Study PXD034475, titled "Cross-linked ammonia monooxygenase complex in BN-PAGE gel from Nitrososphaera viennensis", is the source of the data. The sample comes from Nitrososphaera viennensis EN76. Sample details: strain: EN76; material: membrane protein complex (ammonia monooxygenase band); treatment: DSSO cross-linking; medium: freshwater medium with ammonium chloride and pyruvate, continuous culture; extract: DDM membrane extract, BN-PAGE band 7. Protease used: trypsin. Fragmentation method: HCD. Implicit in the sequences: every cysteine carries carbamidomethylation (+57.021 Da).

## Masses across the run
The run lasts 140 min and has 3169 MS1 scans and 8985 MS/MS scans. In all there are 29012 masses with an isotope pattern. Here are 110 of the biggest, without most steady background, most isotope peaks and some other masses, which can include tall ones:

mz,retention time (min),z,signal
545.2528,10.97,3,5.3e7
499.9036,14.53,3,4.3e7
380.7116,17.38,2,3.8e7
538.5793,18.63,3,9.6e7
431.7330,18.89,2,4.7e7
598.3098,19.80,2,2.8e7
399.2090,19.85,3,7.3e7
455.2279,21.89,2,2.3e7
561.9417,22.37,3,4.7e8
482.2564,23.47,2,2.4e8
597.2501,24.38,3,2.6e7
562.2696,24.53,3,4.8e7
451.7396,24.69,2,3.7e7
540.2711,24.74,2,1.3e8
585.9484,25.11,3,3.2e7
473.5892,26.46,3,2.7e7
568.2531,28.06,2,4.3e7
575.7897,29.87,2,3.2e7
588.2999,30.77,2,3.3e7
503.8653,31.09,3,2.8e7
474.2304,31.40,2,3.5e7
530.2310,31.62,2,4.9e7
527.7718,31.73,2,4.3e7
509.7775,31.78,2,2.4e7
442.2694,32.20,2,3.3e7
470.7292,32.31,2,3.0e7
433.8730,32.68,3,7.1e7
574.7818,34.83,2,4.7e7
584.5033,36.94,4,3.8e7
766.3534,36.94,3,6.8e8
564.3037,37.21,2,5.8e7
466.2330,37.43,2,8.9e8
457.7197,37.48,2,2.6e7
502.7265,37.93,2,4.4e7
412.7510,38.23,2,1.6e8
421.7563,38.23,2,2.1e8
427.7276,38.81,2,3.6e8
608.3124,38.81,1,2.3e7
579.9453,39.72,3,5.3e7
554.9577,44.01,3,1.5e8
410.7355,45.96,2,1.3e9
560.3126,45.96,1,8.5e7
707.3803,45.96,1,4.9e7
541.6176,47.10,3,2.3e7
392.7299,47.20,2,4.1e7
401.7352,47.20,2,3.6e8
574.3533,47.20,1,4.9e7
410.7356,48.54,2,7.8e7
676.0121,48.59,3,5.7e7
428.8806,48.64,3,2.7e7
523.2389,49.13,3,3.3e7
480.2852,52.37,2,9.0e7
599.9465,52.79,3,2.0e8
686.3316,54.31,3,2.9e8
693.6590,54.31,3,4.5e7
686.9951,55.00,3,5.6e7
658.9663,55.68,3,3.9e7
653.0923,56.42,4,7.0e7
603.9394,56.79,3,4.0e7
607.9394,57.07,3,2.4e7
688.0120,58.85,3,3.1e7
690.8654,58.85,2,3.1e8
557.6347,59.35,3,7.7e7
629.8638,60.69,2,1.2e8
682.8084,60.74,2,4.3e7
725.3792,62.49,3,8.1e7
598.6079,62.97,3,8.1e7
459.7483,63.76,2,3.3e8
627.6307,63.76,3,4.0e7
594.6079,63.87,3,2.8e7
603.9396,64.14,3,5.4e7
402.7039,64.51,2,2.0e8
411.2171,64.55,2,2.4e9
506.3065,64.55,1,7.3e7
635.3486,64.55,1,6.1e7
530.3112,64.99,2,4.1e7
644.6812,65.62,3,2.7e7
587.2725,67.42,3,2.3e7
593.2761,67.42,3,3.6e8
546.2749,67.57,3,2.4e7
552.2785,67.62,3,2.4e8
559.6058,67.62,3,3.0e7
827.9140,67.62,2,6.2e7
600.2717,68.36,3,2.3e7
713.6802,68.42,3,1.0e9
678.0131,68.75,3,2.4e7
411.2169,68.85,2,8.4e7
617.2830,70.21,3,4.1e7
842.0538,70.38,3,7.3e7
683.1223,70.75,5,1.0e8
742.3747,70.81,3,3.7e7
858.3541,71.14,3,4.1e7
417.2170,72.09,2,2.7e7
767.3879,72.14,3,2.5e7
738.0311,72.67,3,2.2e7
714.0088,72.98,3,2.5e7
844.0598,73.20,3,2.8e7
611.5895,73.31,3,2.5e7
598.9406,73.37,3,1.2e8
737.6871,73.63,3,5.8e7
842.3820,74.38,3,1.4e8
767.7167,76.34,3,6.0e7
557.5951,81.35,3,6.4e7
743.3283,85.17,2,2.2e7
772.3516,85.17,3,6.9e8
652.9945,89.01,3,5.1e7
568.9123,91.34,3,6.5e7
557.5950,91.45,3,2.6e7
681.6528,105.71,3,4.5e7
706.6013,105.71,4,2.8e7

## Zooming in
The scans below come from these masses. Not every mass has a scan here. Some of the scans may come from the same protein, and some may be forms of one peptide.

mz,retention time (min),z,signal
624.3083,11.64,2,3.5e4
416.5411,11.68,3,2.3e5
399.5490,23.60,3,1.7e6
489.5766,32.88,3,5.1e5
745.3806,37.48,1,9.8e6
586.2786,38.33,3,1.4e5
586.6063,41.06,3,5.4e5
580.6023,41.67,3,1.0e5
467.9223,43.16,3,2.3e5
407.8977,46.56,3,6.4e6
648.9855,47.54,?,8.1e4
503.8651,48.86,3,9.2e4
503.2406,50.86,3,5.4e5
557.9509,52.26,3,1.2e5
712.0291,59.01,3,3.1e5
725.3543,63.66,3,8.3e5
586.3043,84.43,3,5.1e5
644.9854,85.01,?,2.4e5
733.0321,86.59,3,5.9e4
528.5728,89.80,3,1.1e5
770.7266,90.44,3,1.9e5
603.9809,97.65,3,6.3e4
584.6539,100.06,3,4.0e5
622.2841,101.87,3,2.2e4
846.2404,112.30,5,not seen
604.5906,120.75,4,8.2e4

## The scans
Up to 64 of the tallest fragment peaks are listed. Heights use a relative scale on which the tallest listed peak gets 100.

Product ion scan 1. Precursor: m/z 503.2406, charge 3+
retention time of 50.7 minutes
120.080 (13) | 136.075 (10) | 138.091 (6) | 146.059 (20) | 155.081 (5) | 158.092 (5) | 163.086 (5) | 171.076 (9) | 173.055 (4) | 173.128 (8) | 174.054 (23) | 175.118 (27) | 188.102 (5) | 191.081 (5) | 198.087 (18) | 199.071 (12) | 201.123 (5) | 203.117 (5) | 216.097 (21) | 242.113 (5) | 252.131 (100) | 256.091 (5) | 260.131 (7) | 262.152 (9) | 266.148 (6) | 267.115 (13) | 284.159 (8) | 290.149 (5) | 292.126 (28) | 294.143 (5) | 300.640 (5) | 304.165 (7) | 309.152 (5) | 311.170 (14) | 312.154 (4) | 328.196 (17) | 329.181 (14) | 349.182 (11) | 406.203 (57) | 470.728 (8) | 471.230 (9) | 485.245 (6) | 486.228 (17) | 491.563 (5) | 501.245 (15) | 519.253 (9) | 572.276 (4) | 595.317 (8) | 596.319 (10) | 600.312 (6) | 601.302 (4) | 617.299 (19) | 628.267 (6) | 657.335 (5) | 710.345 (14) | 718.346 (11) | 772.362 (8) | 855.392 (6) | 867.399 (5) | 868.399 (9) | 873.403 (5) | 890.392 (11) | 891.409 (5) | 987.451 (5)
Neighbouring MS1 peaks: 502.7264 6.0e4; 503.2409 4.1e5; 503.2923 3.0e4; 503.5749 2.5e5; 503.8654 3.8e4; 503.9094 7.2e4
Peaks accounted for:
mz,ion
175.118,y1+ +R
262.152,y2+ +S
349.182,y3+ +S
406.203,y4+ +G
252.131,y5++ +P
617.299,y6+ +N
309.152,y6++
718.346,y7+ +T
890.392,y9+ +GD
216.097,b2+ +QS
329.181,b3+ +I
519.253,b4+ +W(kyn)
891.409,b8+
158.092,y1-NH3+
485.245,y5-H2O+
486.228,y5-NH3+
300.640,y6-NH3++
198.087,b2-H2O+
199.071,b2-NH3+
311.170,b3-H2O+
312.154,b3-NH3+
501.245,b4-H2O+
600.312,b5-H2O+
657.335,b6-H2O+
772.362,b7-H2O+
873.403,b8-H2O+
987.451,b9-H2O+
188.102,a2+
155.081,int. PG
173.055,int. GD
173.128,int. SI-CO
201.123,int. SI
242.113,int. PGS
290.149,int. W(kyn)V
304.165,int. IW(kyn)
Peptide candidates:
1. QSIW(kyn)VGDTNPGSSR | 90%
Source protein: Copper resistance protein CopC/CopD (NVIE_014310, A0A060HR63)

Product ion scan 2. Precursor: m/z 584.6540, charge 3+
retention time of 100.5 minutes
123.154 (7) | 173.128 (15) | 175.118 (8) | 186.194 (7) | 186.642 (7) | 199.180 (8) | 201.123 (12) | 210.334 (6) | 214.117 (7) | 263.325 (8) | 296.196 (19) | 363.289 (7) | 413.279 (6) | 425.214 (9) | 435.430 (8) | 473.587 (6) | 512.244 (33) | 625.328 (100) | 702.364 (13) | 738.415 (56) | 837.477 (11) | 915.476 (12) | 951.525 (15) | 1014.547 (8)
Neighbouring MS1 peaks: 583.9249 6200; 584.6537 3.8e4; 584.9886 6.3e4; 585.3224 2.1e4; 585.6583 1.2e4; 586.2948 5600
Peaks accounted for:
mz,ion
175.118,y1+ +R
425.214,y3+ +SY
512.244,y4+ +S
625.328,y5+ +L
738.415,y6+ +I
837.477,y7+ +V
951.525,y8+ +N
201.123,b2+ +LS
413.279,b4+ +IV
702.364,b7+ +SDS
915.476,b9+ +VN
1014.547,b10+ +V
296.196,b3-H2O+
173.128,a2+
214.117,int. VN
Peptide candidates:
1. LSIVSDSVNVILSSYR | 99%
Source protein: Uncharacterized protein (NVIE_028900, A0A060HUR1)

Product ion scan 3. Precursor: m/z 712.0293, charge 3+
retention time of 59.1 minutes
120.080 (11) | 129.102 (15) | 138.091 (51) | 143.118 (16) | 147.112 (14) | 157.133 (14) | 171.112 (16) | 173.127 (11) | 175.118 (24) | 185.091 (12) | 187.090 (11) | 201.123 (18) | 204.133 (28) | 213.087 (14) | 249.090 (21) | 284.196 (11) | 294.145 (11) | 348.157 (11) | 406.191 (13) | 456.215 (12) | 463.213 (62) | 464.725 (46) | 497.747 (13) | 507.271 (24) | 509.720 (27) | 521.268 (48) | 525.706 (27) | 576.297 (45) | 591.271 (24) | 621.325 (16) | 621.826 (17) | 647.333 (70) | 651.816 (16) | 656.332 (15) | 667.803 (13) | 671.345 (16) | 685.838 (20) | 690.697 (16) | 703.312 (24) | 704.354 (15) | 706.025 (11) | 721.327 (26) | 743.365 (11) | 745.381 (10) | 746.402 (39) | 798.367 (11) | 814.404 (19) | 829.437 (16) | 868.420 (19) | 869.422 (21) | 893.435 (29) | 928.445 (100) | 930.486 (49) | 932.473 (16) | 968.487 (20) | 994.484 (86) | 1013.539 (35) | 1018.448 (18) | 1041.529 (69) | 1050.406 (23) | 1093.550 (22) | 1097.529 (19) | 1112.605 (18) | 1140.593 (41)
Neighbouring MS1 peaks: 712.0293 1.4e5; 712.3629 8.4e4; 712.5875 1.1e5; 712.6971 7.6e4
Peaks accounted for:
mz,ion
147.112,y1+ +K
204.133,y2+ +G
406.191,y4+ +SD
463.213,y5+ +G
576.297,y6+ +L
647.333,y7+ +A
746.402,y8+ +V
893.435,y9+ +M(ox)
994.484,y10+ +T
497.747,y10++
1093.550,y11+ +V
201.123,b2+ +LS
656.332,b6+
743.365,b7+ +S
814.404,b8+ +A
928.445,b9+ +N
464.725,b9++
1041.529,b10+ +L
521.268,b10++
1140.593,b11+ +V
621.325,b12++ +T
129.102,y1-H2O+
829.437,y9-CH4SO+
930.486,y10-CH4SO+
456.215,b9-NH3++
685.838,b13-H2O++
173.127,a2+
1013.539,a10+
1112.605,a11+
690.697,parent-CH4SO+++
706.025,parent-H2O+++
143.118,int. VA-CO
171.112,int. VA
185.091,int. PD-CO
213.087,int. PD
249.090,int. TM(ox)
284.196,int. VAL
348.157,int. VTM(ox)
621.826,b12++ 13C
Peptide candidates:
1. LSSRPDSANLVTM(ox)VALGSDGK | 99%
Source protein: Copper resistance protein CopC/CopD (NVIE_014310, A0A060HR63)

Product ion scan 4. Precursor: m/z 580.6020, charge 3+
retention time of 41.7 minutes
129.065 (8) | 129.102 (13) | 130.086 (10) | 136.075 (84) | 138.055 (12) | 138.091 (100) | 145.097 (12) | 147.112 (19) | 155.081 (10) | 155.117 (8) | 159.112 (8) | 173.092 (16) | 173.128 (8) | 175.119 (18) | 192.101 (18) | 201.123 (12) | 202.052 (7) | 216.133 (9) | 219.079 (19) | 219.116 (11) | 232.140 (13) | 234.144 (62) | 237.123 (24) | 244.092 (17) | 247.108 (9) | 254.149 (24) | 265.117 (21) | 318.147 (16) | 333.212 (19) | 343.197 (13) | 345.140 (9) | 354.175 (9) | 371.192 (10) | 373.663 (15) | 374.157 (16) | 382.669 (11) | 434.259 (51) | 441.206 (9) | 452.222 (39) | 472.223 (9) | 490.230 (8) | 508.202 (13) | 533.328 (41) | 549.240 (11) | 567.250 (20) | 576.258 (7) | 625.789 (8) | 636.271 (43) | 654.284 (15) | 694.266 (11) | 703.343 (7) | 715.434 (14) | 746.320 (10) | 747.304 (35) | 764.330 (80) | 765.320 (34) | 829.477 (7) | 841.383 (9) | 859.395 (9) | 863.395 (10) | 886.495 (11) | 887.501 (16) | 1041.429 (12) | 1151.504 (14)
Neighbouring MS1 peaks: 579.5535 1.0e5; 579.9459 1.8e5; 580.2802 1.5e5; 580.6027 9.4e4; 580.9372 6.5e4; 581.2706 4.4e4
Peaks accounted for:
mz,ion
175.119,y1+ +R
232.140,y2+ +G
452.222,y4+ +GY
549.240,y5+ +N(-nh3)
636.271,y6+ +S
764.330,y7+ +Q
382.669,y7++
863.395,y8+ +V
1151.504,y12+
576.258,y12++
625.789,y13++ +V
173.092,b2+ +AT
343.197,b4+ +VA
490.230,b5+ +M(ox)
703.343,b8+ +VGG
746.320,y7-H2O+
747.304,y7-NH3+
373.663,y7-H2O++
374.157,y7-NH3++
567.250,y12-H2O++
155.081,b2-H2O+
254.149,b3-H2O+
472.223,b5-H2O+
859.395,b10-H2O+
145.097,a2+
173.128,int. TV-CO
201.123,int. TV
219.079,int. AM(ox)
219.116,int. M(ox)V-CO
247.108,int. M(ox)V
318.147,int. VAM(ox)
136.075,imm(Y)
Peptide candidates:
1. ATVAM(ox)VGGSSVQSN(-nh3)GYGR | 75%
Source protein: Copper resistance protein CopC/CopD (NVIE_014310, A0A060HR63), if the peptide is right

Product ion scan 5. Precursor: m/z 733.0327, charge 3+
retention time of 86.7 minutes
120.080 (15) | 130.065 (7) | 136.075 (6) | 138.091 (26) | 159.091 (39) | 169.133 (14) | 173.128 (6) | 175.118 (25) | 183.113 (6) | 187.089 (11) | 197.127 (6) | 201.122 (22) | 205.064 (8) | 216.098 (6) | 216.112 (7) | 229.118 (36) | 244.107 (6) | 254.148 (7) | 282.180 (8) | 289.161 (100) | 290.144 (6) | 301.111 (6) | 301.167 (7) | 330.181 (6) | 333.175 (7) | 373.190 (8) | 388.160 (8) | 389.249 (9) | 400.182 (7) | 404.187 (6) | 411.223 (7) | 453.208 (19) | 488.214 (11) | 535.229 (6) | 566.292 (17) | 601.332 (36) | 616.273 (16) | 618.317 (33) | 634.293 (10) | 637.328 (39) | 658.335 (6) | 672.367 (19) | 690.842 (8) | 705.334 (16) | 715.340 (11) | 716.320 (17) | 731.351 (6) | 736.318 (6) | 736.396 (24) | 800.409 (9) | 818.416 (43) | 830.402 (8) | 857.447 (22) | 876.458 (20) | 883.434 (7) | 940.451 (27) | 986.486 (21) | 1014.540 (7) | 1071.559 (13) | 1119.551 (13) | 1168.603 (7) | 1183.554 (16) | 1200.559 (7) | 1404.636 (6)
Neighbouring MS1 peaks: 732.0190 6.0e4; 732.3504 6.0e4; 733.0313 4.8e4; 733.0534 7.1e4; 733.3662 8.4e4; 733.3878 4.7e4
Peaks accounted for:
mz,ion
175.118,y1+ +R
290.144,y2+ +D
453.208,y3+ +Y
566.292,y4+ +I
637.328,y5+ +A
736.396,y6+ +V
883.434,y7+ +M(ox)
940.451,y8+ +G
1183.554,y10+ +GW
388.160,b3+ +YSH
535.229,b4+ +F
634.293,b5+ +V
705.334,b6+ +A
818.416,b7+ +L
1014.540,b9+ +PV
1071.559,b10+ +G
731.351,b13++ +WGM(ox)
876.458,y8-CH4SO+
1119.551,y10-CH4SO+
800.409,b7-H2O+
254.148,int. PVG
282.180,int. ALP
120.080,imm(F)
136.075,imm(Y)
159.091,imm(W)
Peptide candidates:
1. YSHFVALPVGWGM(ox)VAIYDR | 99%
Source protein: Ammonia monooxygenase, subunit C (amoC6, A0A060HNS7)

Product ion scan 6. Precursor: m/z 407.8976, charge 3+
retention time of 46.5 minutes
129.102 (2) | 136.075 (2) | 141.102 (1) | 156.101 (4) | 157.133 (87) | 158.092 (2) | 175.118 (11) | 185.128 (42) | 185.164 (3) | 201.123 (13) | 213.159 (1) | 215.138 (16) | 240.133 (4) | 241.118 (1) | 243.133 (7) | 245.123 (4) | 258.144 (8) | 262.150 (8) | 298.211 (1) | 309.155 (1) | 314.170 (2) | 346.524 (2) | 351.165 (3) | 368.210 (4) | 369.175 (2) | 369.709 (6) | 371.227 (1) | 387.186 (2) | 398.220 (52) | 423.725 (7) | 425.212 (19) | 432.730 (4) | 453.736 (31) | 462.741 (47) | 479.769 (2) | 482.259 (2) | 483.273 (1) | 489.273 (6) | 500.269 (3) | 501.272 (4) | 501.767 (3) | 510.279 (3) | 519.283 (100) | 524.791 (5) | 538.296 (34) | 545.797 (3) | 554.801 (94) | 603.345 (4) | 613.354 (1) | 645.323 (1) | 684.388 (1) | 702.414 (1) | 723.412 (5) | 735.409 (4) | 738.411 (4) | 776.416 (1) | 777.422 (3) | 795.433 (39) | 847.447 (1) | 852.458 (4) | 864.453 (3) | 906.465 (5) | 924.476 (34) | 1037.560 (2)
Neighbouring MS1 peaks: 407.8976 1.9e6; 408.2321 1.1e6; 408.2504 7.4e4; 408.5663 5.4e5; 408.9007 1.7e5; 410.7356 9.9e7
Peaks accounted for:
mz,ion
175.118,y1+ +R
262.150,y2+ +S
425.212,y3+ +Y
538.296,y4+ +L
738.411,y5+ +K(lac)
369.709,y5++
795.433,y6+ +G
398.220,y6++
924.476,y7+ +E
462.741,y7++
1037.560,y8+ +L
519.283,y8++
346.524,y8+++
554.801,y9++ +A
185.128,b2+ +LA
298.211,b3+ +L
684.388,b6+ +EGK(lac)
158.092,y1-NH3+
245.123,y2-NH3+
777.422,y6-H2O+
906.465,y7-H2O+
453.736,y7-H2O++
510.279,y8-H2O++
545.797,y9-H2O++
157.133,a2+
215.138,int. LE-CO
243.133,int. LE
258.144,int. GK(lac)
314.170,int. ALE
369.175,int. EGK(lac)-H2O
371.227,int. GK(lac)L
387.186,int. EGK(lac)
500.269,int. LEGK(lac)
136.075,imm(Y)
Peptide candidates:
1. LALEGK(lac)LYSR | 70%
Source protein: Ammonia monooxygenase, subunit C (amoC6, A0A060HNS7), if the peptide is right

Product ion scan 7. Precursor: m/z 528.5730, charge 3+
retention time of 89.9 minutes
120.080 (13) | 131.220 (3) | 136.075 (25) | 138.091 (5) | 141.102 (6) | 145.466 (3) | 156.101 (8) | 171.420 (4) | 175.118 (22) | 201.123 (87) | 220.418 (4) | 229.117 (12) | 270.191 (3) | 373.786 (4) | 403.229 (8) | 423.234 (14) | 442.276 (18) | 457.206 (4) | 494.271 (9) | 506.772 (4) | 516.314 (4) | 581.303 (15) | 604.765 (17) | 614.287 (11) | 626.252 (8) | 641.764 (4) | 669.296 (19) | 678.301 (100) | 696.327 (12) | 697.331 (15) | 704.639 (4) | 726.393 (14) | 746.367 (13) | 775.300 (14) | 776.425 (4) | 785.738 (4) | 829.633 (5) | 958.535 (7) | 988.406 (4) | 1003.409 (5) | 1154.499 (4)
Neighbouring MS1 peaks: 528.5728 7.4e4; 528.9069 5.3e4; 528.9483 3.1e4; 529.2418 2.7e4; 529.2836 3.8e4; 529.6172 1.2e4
Peaks accounted for: -
Peptide candidates: not identified

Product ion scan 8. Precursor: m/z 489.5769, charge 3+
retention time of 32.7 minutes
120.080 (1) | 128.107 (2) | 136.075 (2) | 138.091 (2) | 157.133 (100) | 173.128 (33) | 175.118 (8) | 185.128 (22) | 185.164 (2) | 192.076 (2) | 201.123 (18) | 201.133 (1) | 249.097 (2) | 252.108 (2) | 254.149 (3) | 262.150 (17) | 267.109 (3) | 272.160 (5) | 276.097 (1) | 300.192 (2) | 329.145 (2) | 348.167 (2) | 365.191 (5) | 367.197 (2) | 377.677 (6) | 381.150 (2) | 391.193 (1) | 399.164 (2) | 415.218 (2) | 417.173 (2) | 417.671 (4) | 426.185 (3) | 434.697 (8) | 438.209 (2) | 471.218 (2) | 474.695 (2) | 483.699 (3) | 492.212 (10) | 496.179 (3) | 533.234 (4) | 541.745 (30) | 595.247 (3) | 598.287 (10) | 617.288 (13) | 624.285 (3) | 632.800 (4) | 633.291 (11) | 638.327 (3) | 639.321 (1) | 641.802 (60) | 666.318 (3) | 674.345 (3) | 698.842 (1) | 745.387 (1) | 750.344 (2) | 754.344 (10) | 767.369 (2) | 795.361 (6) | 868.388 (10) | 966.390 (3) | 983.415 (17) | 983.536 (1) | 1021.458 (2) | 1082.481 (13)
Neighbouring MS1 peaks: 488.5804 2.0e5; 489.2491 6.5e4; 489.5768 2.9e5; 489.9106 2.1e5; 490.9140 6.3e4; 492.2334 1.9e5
Peaks accounted for:
mz,ion
175.118,y1+ +R
262.150,y2+ +S
391.193,y3+ +E
617.288,y5+ +EP
754.344,y6+ +H
377.677,y6++
868.388,y7+ +N
434.697,y7++
983.415,y8+ +D
492.212,y8++
1082.481,y9+ +V
541.745,y9++
598.287,y10++ +I
641.802,y11++ +S
185.128,b2+ +AI
272.160,b3+ +S
471.218,y4-NH3+
426.185,y7-NH3++
966.390,y8-NH3+
483.699,y8-NH3++
533.234,y9-NH3++
632.800,y11-H2O++
633.291,y11-NH3++
254.149,b3-H2O+
157.133,a2+
173.128,int. IS-CO
201.123,int. IS
249.097,int. HE-H2O
252.108,int. NH
267.109,int. HE
300.192,int. SIV
329.145,int. VDN
381.150,int. NHE
415.218,int. SIVD
496.179,int. DNHE
Peptide candidates:
1. AISIVDNHEPESR | 99%
Source protein: ABC transporter, ATP-binding protein (NVIE_2925, A0A060HVQ6)

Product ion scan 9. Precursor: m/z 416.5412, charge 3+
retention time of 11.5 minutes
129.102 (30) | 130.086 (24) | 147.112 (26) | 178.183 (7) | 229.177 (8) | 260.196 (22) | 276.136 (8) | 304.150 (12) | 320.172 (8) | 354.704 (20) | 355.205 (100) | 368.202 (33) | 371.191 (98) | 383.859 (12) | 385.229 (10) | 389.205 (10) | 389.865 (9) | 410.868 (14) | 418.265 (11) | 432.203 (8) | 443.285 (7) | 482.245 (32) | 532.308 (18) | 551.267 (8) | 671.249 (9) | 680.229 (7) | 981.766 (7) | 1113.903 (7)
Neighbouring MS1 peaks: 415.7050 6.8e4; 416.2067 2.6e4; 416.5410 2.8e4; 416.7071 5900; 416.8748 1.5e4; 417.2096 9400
Peaks accounted for:
mz,ion
147.112,y1+ +K
260.196,y2+ +L
418.265,y4+ +TG
532.308,y5+ +N
368.202,b4+
482.245,b5+ +N
129.102,y1-H2O+
130.086,y1-NH3+
432.203,y8-NH3++
276.136,b6-H2O++
410.868,parent-NH3+++
Peptide candidates:
1. RGPGNSM(ox)NTGLK | 98%
Source protein: Ammonia monooxygenase, subunit C (amoC6, A0A060HNS7)

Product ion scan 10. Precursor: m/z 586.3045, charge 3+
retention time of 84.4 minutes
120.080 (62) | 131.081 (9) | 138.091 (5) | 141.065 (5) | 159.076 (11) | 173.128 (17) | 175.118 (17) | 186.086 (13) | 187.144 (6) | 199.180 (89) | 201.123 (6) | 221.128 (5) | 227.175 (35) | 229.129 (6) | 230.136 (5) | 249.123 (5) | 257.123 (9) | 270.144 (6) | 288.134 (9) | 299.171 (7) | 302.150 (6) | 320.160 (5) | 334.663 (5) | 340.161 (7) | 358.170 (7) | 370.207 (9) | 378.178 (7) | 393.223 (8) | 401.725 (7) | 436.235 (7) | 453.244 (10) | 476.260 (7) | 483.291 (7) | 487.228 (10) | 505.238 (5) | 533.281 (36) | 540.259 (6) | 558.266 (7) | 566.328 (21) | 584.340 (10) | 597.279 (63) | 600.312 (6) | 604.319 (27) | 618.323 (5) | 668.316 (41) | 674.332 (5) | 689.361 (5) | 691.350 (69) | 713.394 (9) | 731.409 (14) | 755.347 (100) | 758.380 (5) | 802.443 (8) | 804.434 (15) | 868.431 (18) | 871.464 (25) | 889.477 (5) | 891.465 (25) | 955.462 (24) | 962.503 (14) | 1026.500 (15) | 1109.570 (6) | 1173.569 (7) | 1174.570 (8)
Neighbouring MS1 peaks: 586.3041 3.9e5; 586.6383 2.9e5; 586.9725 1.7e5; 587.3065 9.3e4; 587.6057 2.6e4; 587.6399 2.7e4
Peaks accounted for:
mz,ion
175.118,y1+ +R
393.223,y3+ +FA
540.259,y4+ +M(ox)
597.279,y5+ +G
668.316,y6+ +A
334.663,y6++
755.347,y7+ +S
378.178,y7++
868.431,y8+ +L
955.462,y9+ +S
1026.500,y10+ +A
1173.569,y11+ +F
227.175,b2+ +IL
483.291,b6+
584.340,b7+ +T
731.409,b8+ +F
802.443,b9+ +A
889.477,b10+ +S
229.129,y2-NH3+
476.260,y4-CH4SO+
533.281,y5-CH4SO+
604.319,y6-CH4SO+
691.350,y7-CH4SO+
804.434,y8-CH4SO+
891.465,y9-CH4SO+
962.503,y10-CH4SO+
505.238,y10-NH3++
1109.570,y11-CH4SO+
566.328,b7-H2O+
713.394,b8-H2O+
871.464,b10-H2O+
199.180,a2+
131.081,int. AS-CO
141.065,int. AS-H2O
159.076,int. AS
173.128,int. SL-CO
186.086,int. GGA
201.123,int. SL
221.128,int. TF-CO
249.123,int. TF
257.123,int. GGAA
299.171,int. LGGA
302.150,int. ATF-H2O
320.160,int. ATF
120.080,imm(F)
1174.570,y11+ 13C
Peptide candidates:
1. ILGGAATFASLSAGM(ox)FAR | 99%
Source protein: PfkB family carbohydrate kinase (NVIE_017270, A0A060HKJ0)

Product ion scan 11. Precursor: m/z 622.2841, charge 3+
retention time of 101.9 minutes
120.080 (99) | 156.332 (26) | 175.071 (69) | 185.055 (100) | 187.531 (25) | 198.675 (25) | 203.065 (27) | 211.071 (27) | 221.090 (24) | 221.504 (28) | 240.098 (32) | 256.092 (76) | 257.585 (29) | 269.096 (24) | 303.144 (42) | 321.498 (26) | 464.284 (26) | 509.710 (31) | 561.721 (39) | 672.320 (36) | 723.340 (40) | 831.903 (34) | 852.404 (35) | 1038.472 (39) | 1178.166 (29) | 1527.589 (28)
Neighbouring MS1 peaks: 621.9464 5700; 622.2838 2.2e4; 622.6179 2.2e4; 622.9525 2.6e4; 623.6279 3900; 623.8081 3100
Peaks accounted for:
mz,ion
303.144,y2+ +HF
852.404,y6+
1038.472,y7+ +W
672.320,y10++ +PAH
831.903,y13++ +AFT
203.065,b2+ +DS
185.055,b2-H2O+
256.092,b3-H2O+
175.071,a2+
120.080,imm(F)
Peptide candidates:
1. DSAFTPAHWWLYSHF | 90%
Source protein: Ammonia monooxygenase, subunit C (amoC6, A0A060HNS7)

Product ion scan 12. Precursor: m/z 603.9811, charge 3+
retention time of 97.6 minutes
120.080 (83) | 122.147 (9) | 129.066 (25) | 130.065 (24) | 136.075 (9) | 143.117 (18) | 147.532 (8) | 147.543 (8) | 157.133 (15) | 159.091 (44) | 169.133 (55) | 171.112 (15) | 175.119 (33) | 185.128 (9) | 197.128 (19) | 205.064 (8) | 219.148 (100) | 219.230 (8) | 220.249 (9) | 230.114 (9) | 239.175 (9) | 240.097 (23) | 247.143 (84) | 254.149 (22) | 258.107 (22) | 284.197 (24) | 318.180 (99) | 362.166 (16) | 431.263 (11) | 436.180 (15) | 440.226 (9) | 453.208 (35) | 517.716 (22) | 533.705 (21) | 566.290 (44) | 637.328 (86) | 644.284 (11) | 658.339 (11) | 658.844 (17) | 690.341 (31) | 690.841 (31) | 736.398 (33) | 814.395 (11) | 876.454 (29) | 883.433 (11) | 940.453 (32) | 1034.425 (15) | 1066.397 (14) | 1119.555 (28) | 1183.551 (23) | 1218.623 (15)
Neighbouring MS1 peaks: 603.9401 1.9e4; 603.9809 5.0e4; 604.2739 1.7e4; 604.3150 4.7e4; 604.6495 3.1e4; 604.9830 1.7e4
Against scan 5, this peptide measures about 387.15 Da lighter. Recurring here: scan 5's y1+, y3+, y4+, y5+, y6+, y7+, y8+ and y10+. Moved by the same mass: scan 5's b5+ to 247.143 (b2+ here), b6+ to 318.180 (b3+ here), b7+ to 431.263 (b4+ here).
Peaks accounted for:
mz,ion
175.119,y1+ +R
453.208,y3+ +YD
566.290,y4+ +I
637.328,y5+ +A
736.398,y6+ +V
883.433,y7+ +M(ox)
940.453,y8+ +G
1183.551,y10+ +GW
690.341,y12++ +PV
247.143,b2+ +FV
318.180,b3+ +A
431.263,b4+ +L
436.180,y3-NH3+
876.454,y8-CH4SO+
1119.555,y10-CH4SO+
1218.623,y11-CH4SO+
658.339,y12-CH4SO++
219.148,a2+
143.117,int. VA-CO
157.133,int. AL-CO
169.133,int. PV-CO
171.112,int. VA
185.128,int. AL
197.128,int. PV
205.064,int. GM(ox)
254.149,int. PVG
284.197,int. VAL
440.226,int. PVGW
644.284,int. PVGWGM(ox)
120.080,imm(F)
136.075,imm(Y)
159.091,imm(W)
658.844,y12-CH4SO++ 13C
690.841,y12++ 13C
Peptide candidates:
1. FVALPVGWGM(ox)VAIYDR | 99%
Source protein: Ammonia monooxygenase, subunit C (amoC6, A0A060HNS7)

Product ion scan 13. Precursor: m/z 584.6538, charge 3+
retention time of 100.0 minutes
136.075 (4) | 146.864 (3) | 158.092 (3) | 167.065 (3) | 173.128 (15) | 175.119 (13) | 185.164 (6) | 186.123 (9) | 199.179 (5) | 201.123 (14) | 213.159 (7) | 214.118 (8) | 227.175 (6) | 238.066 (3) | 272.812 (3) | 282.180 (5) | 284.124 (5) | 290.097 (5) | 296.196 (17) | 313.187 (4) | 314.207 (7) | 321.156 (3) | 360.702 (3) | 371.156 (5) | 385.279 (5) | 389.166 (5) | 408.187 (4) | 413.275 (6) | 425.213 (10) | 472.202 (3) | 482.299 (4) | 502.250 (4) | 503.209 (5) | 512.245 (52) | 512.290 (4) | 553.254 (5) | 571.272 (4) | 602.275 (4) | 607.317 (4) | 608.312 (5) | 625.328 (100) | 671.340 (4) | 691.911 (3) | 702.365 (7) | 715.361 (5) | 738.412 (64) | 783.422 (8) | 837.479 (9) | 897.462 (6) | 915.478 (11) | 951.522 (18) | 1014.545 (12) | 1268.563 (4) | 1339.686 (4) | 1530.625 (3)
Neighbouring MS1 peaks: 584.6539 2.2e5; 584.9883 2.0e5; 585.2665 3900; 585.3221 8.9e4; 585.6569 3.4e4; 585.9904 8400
Same precursor as scan 2. Recurring here: that scan's b10+, y1+, y3+, y4+, y5+, y6+, y7+ and y8+.
Peaks accounted for:
mz,ion
175.119,y1+ +R
425.213,y3+ +SY
512.245,y4+ +S
625.328,y5+ +L
738.412,y6+ +I
837.479,y7+ +V
951.522,y8+ +N
1339.686,y12+
201.123,b2+ +LS
314.207,b3+ +I
413.275,b4+ +V
702.365,b7+ +SDS
915.478,b9+ +VN
1014.545,b10+ +V
158.092,y1-NH3+
321.156,y2-NH3+
408.187,y3-NH3+
607.317,y5-H2O+
360.702,y6-H2O++
296.196,b3-H2O+
482.299,b5-H2O+
783.422,b8-H2O+
897.462,b9-H2O+
173.128,a2+
385.279,a4+
185.164,int. IV-CO
186.123,int. VN-CO
199.179,int. IL-CO
213.159,int. IV
214.118,int. VN
227.175,int. IL
290.097,int. SDS
313.187,int. VNV
389.166,int. VSDS
136.075,imm(Y)
Peptide candidates:
1. LSIVSDSVNVILSSYR | 99%
Source protein: Uncharacterized protein (NVIE_028900, A0A060HUR1)

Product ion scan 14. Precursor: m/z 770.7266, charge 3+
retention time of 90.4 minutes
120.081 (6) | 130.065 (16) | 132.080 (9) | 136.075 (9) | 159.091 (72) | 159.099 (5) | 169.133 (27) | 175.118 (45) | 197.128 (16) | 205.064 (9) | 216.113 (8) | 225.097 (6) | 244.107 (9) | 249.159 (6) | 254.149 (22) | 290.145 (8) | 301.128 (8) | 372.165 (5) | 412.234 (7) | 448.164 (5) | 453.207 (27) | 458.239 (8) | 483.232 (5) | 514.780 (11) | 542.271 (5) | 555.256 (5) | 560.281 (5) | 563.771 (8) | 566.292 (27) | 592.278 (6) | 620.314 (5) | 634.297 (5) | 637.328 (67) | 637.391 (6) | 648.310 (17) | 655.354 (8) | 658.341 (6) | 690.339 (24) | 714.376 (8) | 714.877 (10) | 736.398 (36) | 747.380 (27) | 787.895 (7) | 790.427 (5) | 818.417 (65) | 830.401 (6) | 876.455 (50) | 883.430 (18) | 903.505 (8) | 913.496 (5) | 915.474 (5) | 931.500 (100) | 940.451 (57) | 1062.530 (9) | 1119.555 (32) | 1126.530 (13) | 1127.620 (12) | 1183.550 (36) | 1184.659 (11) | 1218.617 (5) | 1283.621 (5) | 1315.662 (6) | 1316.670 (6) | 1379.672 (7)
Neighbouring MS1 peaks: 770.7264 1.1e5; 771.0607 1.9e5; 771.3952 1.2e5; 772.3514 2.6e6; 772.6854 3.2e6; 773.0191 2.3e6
Compared with scan 5, this peptide measures about 113.08 Da heavier. Recurring here: scan 5's y2+, y3+, y4+, y5+, y6+, y7+, y8+ and y10+. Shifted by that mass: that scan's b4+ to 648.310 (b5+ here), b5+ to 747.380 (b6+ here), b6+ to 818.417 (b7+ here), b7+ to 931.500 (b8+ here), b9+ to 1127.620 (b10+ here).
Peaks accounted for:
mz,ion
175.118,y1+ +R
290.145,y2+ +D
453.207,y3+ +Y
566.292,y4+ +I
637.328,y5+ +A
736.398,y6+ +V
883.430,y7+ +M(ox)
940.451,y8+ +G
1126.530,y9+ +W
563.771,y9++
1183.550,y10+ +G
592.278,y10++
1379.672,y12+ +PV
690.339,y12++
648.310,b5+
747.380,b6+ +V
818.417,b7+ +A
931.500,b8+ +L
514.780,b9++ +P
1127.620,b10+ +V
714.376,b13++ +GWG
787.895,b14++ +M(ox)
876.455,y8-CH4SO+
1062.530,y9-CH4SO+
555.256,y9-NH3++
1119.555,y10-CH4SO+
560.281,y10-CH4SO++
1218.617,y11-CH4SO+
658.341,y12-CH4SO++
483.232,b4-H2O+
913.496,b8-H2O+
249.159,a2+
620.314,a5+
790.427,a7+
903.505,a8+
169.133,int. PV-CO
197.128,int. PV
205.064,int. GM(ox)
216.113,int. GW-CO
225.097,int. SH
244.107,int. GW
254.149,int. PVG
301.128,int. GWG
372.165,int. SHF
448.164,int. GWGM(ox)
120.081,imm(F)
136.075,imm(Y)
159.091,imm(W)
714.877,b13++ 13C
Peptide candidates:
1. LYSHFVALPVGWGM(ox)VAIYDR | 99%
Source protein: Ammonia monooxygenase, subunit C (amoC6, A0A060HNS7)

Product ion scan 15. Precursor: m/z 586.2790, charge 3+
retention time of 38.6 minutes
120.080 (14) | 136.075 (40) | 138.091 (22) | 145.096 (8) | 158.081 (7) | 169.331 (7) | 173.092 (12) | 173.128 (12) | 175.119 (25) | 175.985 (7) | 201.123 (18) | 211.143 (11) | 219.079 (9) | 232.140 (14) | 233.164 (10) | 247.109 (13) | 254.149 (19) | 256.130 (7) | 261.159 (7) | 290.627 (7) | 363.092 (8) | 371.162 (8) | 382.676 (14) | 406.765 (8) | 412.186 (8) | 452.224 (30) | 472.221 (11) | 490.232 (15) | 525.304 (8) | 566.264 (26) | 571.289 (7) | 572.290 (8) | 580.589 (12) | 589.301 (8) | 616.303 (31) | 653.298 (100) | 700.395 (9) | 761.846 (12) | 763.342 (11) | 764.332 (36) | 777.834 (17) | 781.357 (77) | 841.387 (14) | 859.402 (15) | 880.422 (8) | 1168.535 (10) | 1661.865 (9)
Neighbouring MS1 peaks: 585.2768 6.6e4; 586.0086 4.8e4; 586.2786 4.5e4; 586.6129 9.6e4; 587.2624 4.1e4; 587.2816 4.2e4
Peaks accounted for:
mz,ion
175.119,y1+ +R
232.140,y2+ +G
452.224,y4+ +GY
566.264,y5+ +N
653.298,y6+ +S
781.357,y7+ +Q
880.422,y8+ +V
1168.535,y12+
173.092,b2+ +AT
490.232,b5+ +VAM(ox)
589.301,b6+ +V
763.342,y7-H2O+
764.332,y7-NH3+
254.149,b3-H2O+
472.221,b5-H2O+
525.304,b6-CH4SO+
571.289,b6-H2O+
859.402,b10-H2O+
145.096,a2+
173.128,int. TV-CO
201.123,int. TV
219.079,int. AM(ox)
247.109,int. M(ox)V
136.075,imm(Y)
Peptide candidates:
1. ATVAM(ox)VGGSSVQSNGYGR | 99%
Source protein: Copper resistance protein CopC/CopD (NVIE_014310, A0A060HR63)

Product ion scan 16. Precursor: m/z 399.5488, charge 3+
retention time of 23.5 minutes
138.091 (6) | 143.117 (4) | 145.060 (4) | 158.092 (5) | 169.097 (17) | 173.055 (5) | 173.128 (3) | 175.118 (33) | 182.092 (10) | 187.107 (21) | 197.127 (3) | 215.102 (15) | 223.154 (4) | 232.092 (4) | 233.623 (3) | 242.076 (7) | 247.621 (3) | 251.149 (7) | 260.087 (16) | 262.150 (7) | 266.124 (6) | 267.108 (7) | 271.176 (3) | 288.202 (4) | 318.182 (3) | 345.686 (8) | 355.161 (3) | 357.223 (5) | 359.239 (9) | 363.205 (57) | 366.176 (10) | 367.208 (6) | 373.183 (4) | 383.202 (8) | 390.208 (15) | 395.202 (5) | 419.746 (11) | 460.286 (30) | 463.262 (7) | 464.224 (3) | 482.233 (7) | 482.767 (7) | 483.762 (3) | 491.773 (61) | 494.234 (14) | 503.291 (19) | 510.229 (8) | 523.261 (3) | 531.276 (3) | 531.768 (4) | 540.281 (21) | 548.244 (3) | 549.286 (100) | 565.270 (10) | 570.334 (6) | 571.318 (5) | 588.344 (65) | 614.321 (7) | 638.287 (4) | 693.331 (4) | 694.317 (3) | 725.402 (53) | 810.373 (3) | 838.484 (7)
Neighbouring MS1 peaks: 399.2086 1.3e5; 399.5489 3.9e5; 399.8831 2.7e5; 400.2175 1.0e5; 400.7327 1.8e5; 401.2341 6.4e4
Peaks accounted for:
mz,ion
175.118,y1+ +R
288.202,y2+ +I
359.239,y3+ +A
460.286,y4+ +T
588.344,y5+ +Q
725.402,y6+ +H
363.205,y6++
838.484,y7+ +L
419.746,y7++
463.262,y8++ +S
491.773,y9++ +G
549.286,y10++ +D
215.102,b2+ +VD
158.092,y1-NH3+
271.176,y2-NH3+
570.334,y5-H2O+
571.318,y5-NH3+
482.767,y9-H2O++
540.281,y10-H2O++
187.107,a2+
145.060,int. GS
173.055,int. DG
223.154,int. LH-CO
242.076,int. DGS-H2O
251.149,int. LH
260.087,int. DGS
266.124,int. HQ
395.202,int. GSLH
Peptide candidates:
1. VDGSLHQTAIR | 99%
Source protein: Ammonia monooxygenase, subunit C (amoC6, A0A060HNS7)

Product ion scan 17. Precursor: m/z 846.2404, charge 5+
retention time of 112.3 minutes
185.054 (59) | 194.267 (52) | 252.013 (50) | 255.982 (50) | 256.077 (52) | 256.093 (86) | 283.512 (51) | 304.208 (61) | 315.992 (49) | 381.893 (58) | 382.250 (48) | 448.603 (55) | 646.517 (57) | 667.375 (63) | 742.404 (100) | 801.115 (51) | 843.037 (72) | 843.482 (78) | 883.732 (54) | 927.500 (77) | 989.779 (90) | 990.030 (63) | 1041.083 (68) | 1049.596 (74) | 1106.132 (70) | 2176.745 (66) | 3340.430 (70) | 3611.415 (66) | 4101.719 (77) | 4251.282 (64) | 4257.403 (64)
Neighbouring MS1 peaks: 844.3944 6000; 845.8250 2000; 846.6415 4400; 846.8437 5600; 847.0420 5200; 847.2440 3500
Peaks accounted for:
mz,ion
1049.596,y18++
1106.132,y19++ +L
843.482,y22+++ +FVA
1041.083,y18-NH3++
185.054,b2-H2O+
256.093,b3-H2O+
Peptide candidates:
1. DSAFTPAHWWLYSHFVALPVGWGMVAIYDRRVPILR | 60%
Source protein: Ammonia monooxygenase, subunit C (amoC6, A0A060HNS7), if the peptide is right

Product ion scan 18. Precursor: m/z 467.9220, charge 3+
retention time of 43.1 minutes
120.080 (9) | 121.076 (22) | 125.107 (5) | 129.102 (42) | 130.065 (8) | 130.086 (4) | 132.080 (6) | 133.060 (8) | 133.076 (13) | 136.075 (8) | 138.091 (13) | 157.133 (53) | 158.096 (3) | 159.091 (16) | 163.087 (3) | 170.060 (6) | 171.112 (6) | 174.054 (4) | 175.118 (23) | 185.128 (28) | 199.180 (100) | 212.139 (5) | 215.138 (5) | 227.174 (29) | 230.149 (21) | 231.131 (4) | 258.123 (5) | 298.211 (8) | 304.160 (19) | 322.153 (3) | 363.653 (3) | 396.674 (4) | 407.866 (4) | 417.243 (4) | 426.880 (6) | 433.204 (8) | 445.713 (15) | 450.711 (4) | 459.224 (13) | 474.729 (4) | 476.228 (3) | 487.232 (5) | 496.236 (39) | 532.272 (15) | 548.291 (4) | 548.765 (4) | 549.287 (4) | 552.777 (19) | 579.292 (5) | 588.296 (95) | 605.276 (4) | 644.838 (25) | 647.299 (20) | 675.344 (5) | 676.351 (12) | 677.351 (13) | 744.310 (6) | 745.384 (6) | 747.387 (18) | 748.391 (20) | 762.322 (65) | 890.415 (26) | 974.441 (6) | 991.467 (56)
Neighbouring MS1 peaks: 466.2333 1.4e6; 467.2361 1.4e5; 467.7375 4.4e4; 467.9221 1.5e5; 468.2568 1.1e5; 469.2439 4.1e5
Peaks accounted for:
mz,ion
175.118,y1+ +R
304.160,y2+ +E
433.204,y3+ +E
532.272,y4+ +V
647.299,y5+ +D
762.322,y6+ +D
890.415,y7+ +K
445.713,y7++
991.467,y8+ +T
496.236,y8++
552.777,y9++ +I
588.296,y10++ +A
644.838,y11++ +L
227.174,b2+ +LL
298.211,b3+ +A
258.123,y4-NH3++
744.310,y6-H2O+
974.441,y8-NH3+
487.232,y8-H2O++
579.292,y10-H2O++
199.180,a2+
157.133,int. LA-CO
185.128,int. LA
212.139,int. TK-H2O
215.138,int. IT
230.149,int. TK
Peptide candidates:
1. LLAITKDDVEER | 99%
Source protein: PfkB family carbohydrate kinase (NVIE_017270, A0A060HKJ0)

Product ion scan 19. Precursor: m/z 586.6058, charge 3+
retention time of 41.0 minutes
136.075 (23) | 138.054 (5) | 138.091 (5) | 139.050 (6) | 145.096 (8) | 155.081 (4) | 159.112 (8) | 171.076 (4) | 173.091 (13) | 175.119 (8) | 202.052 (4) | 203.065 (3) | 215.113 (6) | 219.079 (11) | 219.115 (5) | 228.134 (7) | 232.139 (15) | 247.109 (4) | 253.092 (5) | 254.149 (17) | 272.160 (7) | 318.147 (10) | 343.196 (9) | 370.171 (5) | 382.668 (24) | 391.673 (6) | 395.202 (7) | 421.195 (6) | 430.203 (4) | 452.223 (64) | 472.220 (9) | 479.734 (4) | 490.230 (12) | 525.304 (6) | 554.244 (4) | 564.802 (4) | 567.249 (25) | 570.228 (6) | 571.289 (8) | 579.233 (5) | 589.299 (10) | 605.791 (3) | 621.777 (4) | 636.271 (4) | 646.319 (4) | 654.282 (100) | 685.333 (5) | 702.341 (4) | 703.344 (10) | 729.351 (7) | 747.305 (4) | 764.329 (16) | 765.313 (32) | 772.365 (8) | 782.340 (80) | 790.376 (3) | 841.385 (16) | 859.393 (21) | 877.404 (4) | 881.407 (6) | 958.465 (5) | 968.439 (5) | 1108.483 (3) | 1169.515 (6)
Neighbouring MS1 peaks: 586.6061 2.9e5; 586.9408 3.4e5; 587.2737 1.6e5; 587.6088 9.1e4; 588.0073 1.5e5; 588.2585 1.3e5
Compared with scan 15, the neutral mass is about 0.98 Da heavier. Shared peaks include scan 15's b2+, b5+, b6+, y1+, y2+ and y4+. Shifted by that mass: that scan's y5+ to 567.249, y6+ to 654.282, y7+ to 782.340, y8+ to 881.407, y12+ to 1169.515.
Peaks accounted for:
mz,ion
175.119,y1+ +R
232.139,y2+ +G
395.202,y3+ +Y
452.223,y4+ +G
567.249,y5+ +N(deam)
654.282,y6+ +S
782.340,y7+ +Q
391.673,y7++
881.407,y8+ +V
968.439,y9+ +S
1169.515,y12+ +GGS
173.091,b2+ +AT
272.160,b3+ +V
343.196,b4+ +A
490.230,b5+ +M(ox)
589.299,b6+ +V
646.319,b7+ +G
703.344,b8+ +G
790.376,b9+ +S
877.404,b10+ +S
215.113,y2-NH3+
636.271,y6-H2O+
764.329,y7-H2O+
765.313,y7-NH3+
382.668,y7-H2O++
155.081,b2-H2O+
254.149,b3-H2O+
472.220,b5-H2O+
525.304,b6-CH4SO+
571.289,b6-H2O+
685.333,b8-H2O+
772.365,b9-H2O+
859.393,b10-H2O+
958.465,b11-H2O+
145.096,a2+
203.065,int. SN(deam)
219.079,int. AM(ox)
219.115,int. M(ox)V-CO
228.134,int. VQ
247.109,int. M(ox)V
318.147,int. VAM(ox)
136.075,imm(Y)
Peptide candidates:
1. ATVAM(ox)VGGSSVQSN(deam)GYGR | 99%
Source protein: Copper resistance protein CopC/CopD (NVIE_014310, A0A060HR63)

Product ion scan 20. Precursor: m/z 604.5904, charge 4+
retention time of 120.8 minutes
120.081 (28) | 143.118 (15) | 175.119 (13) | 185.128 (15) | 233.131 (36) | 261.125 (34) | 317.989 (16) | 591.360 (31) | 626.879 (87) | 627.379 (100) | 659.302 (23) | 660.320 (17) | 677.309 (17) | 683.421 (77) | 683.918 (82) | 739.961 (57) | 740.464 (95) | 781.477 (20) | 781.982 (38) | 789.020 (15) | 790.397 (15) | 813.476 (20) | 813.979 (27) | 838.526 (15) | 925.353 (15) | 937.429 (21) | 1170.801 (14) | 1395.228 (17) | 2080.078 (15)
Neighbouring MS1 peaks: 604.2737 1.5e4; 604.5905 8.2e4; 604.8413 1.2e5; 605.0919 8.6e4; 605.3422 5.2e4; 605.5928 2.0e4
Peaks accounted for:
mz,ion
175.119,y1+ +R
591.360,y9++
626.879,y10++ +A
683.421,y11++ +I
739.961,y12++ +I
813.476,y13++ +M(ox)
261.125,b2+ +M(ox)I
677.309,b6+
790.397,b7+ +L
937.429,b8+ +M(ox)
781.477,y13-CH4SO++
659.302,b6-H2O+
233.131,a2+
185.128,int. IA
120.081,imm(F)
627.379,y10++ 13C
683.918,y11++ 13C
740.464,y12++ 13C
781.982,y13-CH4SO++ 13C
813.979,y13++ 13C
Peptide candidates:
1. M(ox)IESSILM(ox)IIAVFVYRKLTR | 90%
Source protein: Copper resistance protein CopC/CopD (NVIE_014310, A0A060HR63)

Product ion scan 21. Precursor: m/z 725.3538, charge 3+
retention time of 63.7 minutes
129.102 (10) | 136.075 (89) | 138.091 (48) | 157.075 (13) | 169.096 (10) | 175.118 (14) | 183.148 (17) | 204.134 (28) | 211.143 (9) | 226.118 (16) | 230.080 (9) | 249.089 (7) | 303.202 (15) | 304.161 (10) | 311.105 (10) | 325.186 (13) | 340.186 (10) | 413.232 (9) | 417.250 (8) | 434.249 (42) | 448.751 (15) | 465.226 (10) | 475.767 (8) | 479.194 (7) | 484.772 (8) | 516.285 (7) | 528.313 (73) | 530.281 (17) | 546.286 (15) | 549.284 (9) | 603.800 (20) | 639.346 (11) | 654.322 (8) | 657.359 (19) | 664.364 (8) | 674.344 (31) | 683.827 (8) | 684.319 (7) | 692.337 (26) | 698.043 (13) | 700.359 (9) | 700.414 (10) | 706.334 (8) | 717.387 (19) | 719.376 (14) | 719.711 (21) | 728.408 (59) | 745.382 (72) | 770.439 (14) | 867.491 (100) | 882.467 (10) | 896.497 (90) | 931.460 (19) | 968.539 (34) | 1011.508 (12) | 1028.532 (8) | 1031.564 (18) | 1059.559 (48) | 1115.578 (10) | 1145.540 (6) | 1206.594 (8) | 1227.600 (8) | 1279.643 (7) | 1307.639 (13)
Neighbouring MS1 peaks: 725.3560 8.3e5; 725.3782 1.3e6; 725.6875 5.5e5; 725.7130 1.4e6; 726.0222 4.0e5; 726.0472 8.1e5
Peaks accounted for: -
Peptide candidates: unidentified
Some peaks fit a peptide that may have been co-isolated: YPRPTLPAYM(ox)TPIEPQVGK (3+, m/z 725.38): y2+ 204.134, y3+ 303.202, y5+ 528.313, y6+ 657.359, b6+ 728.408, y7+ 770.439, y8+ 867.491, b8+ 896.497, y9+ 968.539, b9+ 1059.559, y10+ 1115.578, b10+ 1206.594, b11+ 1307.639

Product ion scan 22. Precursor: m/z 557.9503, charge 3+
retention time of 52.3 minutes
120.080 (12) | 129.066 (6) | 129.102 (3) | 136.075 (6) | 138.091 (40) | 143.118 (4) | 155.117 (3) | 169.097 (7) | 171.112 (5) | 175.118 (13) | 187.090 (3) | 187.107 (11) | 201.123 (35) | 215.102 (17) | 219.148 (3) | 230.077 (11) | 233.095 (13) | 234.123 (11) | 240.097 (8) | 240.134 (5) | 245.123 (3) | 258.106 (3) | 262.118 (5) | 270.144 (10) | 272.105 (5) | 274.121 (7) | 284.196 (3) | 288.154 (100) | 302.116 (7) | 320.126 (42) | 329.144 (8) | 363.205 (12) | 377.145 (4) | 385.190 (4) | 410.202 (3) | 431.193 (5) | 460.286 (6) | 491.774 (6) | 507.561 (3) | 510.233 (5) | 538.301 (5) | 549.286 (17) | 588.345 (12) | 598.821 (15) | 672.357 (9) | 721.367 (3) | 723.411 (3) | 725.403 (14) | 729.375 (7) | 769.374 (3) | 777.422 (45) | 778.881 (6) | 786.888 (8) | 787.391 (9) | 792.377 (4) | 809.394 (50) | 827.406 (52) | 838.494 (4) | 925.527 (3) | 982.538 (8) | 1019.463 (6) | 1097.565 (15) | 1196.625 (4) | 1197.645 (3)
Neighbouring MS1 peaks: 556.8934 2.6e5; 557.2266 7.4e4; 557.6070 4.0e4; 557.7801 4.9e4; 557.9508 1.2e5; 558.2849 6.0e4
Compared with scan 16, the neutral mass is about 475.20 Da heavier. The peaks in common include that scan's y1+, y4+, y5+, y6+, y6++, y7+, y9++ and y10++.
Peaks accounted for:
mz,ion
175.118,y1+ +R
460.286,y4+ +TAI
588.345,y5+ +Q
725.403,y6+ +H
363.205,y6++
838.494,y7+ +L
925.527,y8+ +S
982.538,y9+ +G
491.774,y9++
1097.565,y10+ +D
549.286,y10++
1196.625,y11+ +V
598.821,y11++
672.357,y12++ +F
729.375,y13++ +N
786.888,y14++ +D
215.102,b2+ +VD
329.144,b3+ +N
187.107,a2+
377.145,int. DNF
120.080,imm(F)
787.391,y14++ 13C
Peptide candidates:
1. VDNFVDGSLHQTAIR | 99%
Source protein: Ammonia monooxygenase, subunit C (amoC6, A0A060HNS7)

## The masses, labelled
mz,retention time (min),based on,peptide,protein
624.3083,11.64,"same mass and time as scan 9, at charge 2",RGPGNSM(ox)NTGLK,amoC6
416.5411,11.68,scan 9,RGPGNSM(ox)NTGLK,amoC6
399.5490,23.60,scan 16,VDGSLHQTAIR,amoC6
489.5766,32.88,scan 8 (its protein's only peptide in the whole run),AISIVDNHEPESR,"ABC transporter, ATP-binding protein (A0A060HVQ6) (rests on one peptide)"
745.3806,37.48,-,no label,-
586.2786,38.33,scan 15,ATVAM(ox)VGGSSVQSNGYGR,Copper resistance protein CopC/CopD (A0A060HR63)
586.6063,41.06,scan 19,ATVAM(ox)VGGSSVQSN(deam)GYGR,Copper resistance protein CopC/CopD (A0A060HR63)
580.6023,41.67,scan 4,ATVAM(ox)VGGSSVQSN(-nh3)GYGR (uncertain),"Copper resistance protein CopC/CopD (A0A060HR63), if the peptide is right"
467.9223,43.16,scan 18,LLAITKDDVEER,PfkB family carbohydrate kinase (A0A060HKJ0)
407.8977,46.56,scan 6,LALEGK(lac)LYSR (uncertain),"amoC6, if the peptide is right"
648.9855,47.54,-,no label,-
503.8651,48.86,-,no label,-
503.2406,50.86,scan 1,QSIW(kyn)VGDTNPGSSR,Copper resistance protein CopC/CopD (A0A060HR63)
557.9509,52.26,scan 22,VDNFVDGSLHQTAIR,amoC6
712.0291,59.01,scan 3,LSSRPDSANLVTM(ox)VALGSDGK,Copper resistance protein CopC/CopD (A0A060HR63)
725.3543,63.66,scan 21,no label,-
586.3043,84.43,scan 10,ILGGAATFASLSAGM(ox)FAR,PfkB family carbohydrate kinase (A0A060HKJ0)
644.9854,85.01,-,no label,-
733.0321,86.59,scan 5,YSHFVALPVGWGM(ox)VAIYDR,amoC6
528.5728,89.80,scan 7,no label,-
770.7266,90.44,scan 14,LYSHFVALPVGWGM(ox)VAIYDR,amoC6
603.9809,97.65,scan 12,FVALPVGWGM(ox)VAIYDR,amoC6
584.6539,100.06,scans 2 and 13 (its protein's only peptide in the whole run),LSIVSDSVNVILSSYR,Uncharacterized protein (A0A060HUR1) (rests on one peptide)
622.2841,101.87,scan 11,DSAFTPAHWWLYSHF,amoC6
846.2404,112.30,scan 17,DSAFTPAHWWLYSHFVALPVGWGMVAIYDRRVPILR (uncertain),"amoC6, if the peptide is right"
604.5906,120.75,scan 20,M(ox)IESSILM(ox)IIAVFVYRKLTR,Copper resistance protein CopC/CopD (A0A060HR63)

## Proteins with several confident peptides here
- Scans 1, 3, 15, 19 and 20: 4 peptides of Copper resistance protein CopC/CopD (NVIE_014310, A0A060HR63). These scans cover residues 250-269, 419-436, 630-643 and 659-679 of its 988 residues. Scan 4 may belong here too.
- Scans 5, 9, 11, 12, 14, 16 and 22: 7 peptides of Ammonia monooxygenase, subunit C (amoC6, A0A060HNS7). These scans cover residues 36-80 and 86-97 of its 187 residues. Scans 6 and 17 may belong here too.
- Scans 10 and 18: 2 peptides of PfkB family carbohydrate kinase (NVIE_017270, A0A060HKJ0). These scans cover residues 23-40 and 279-290 of its 300 residues.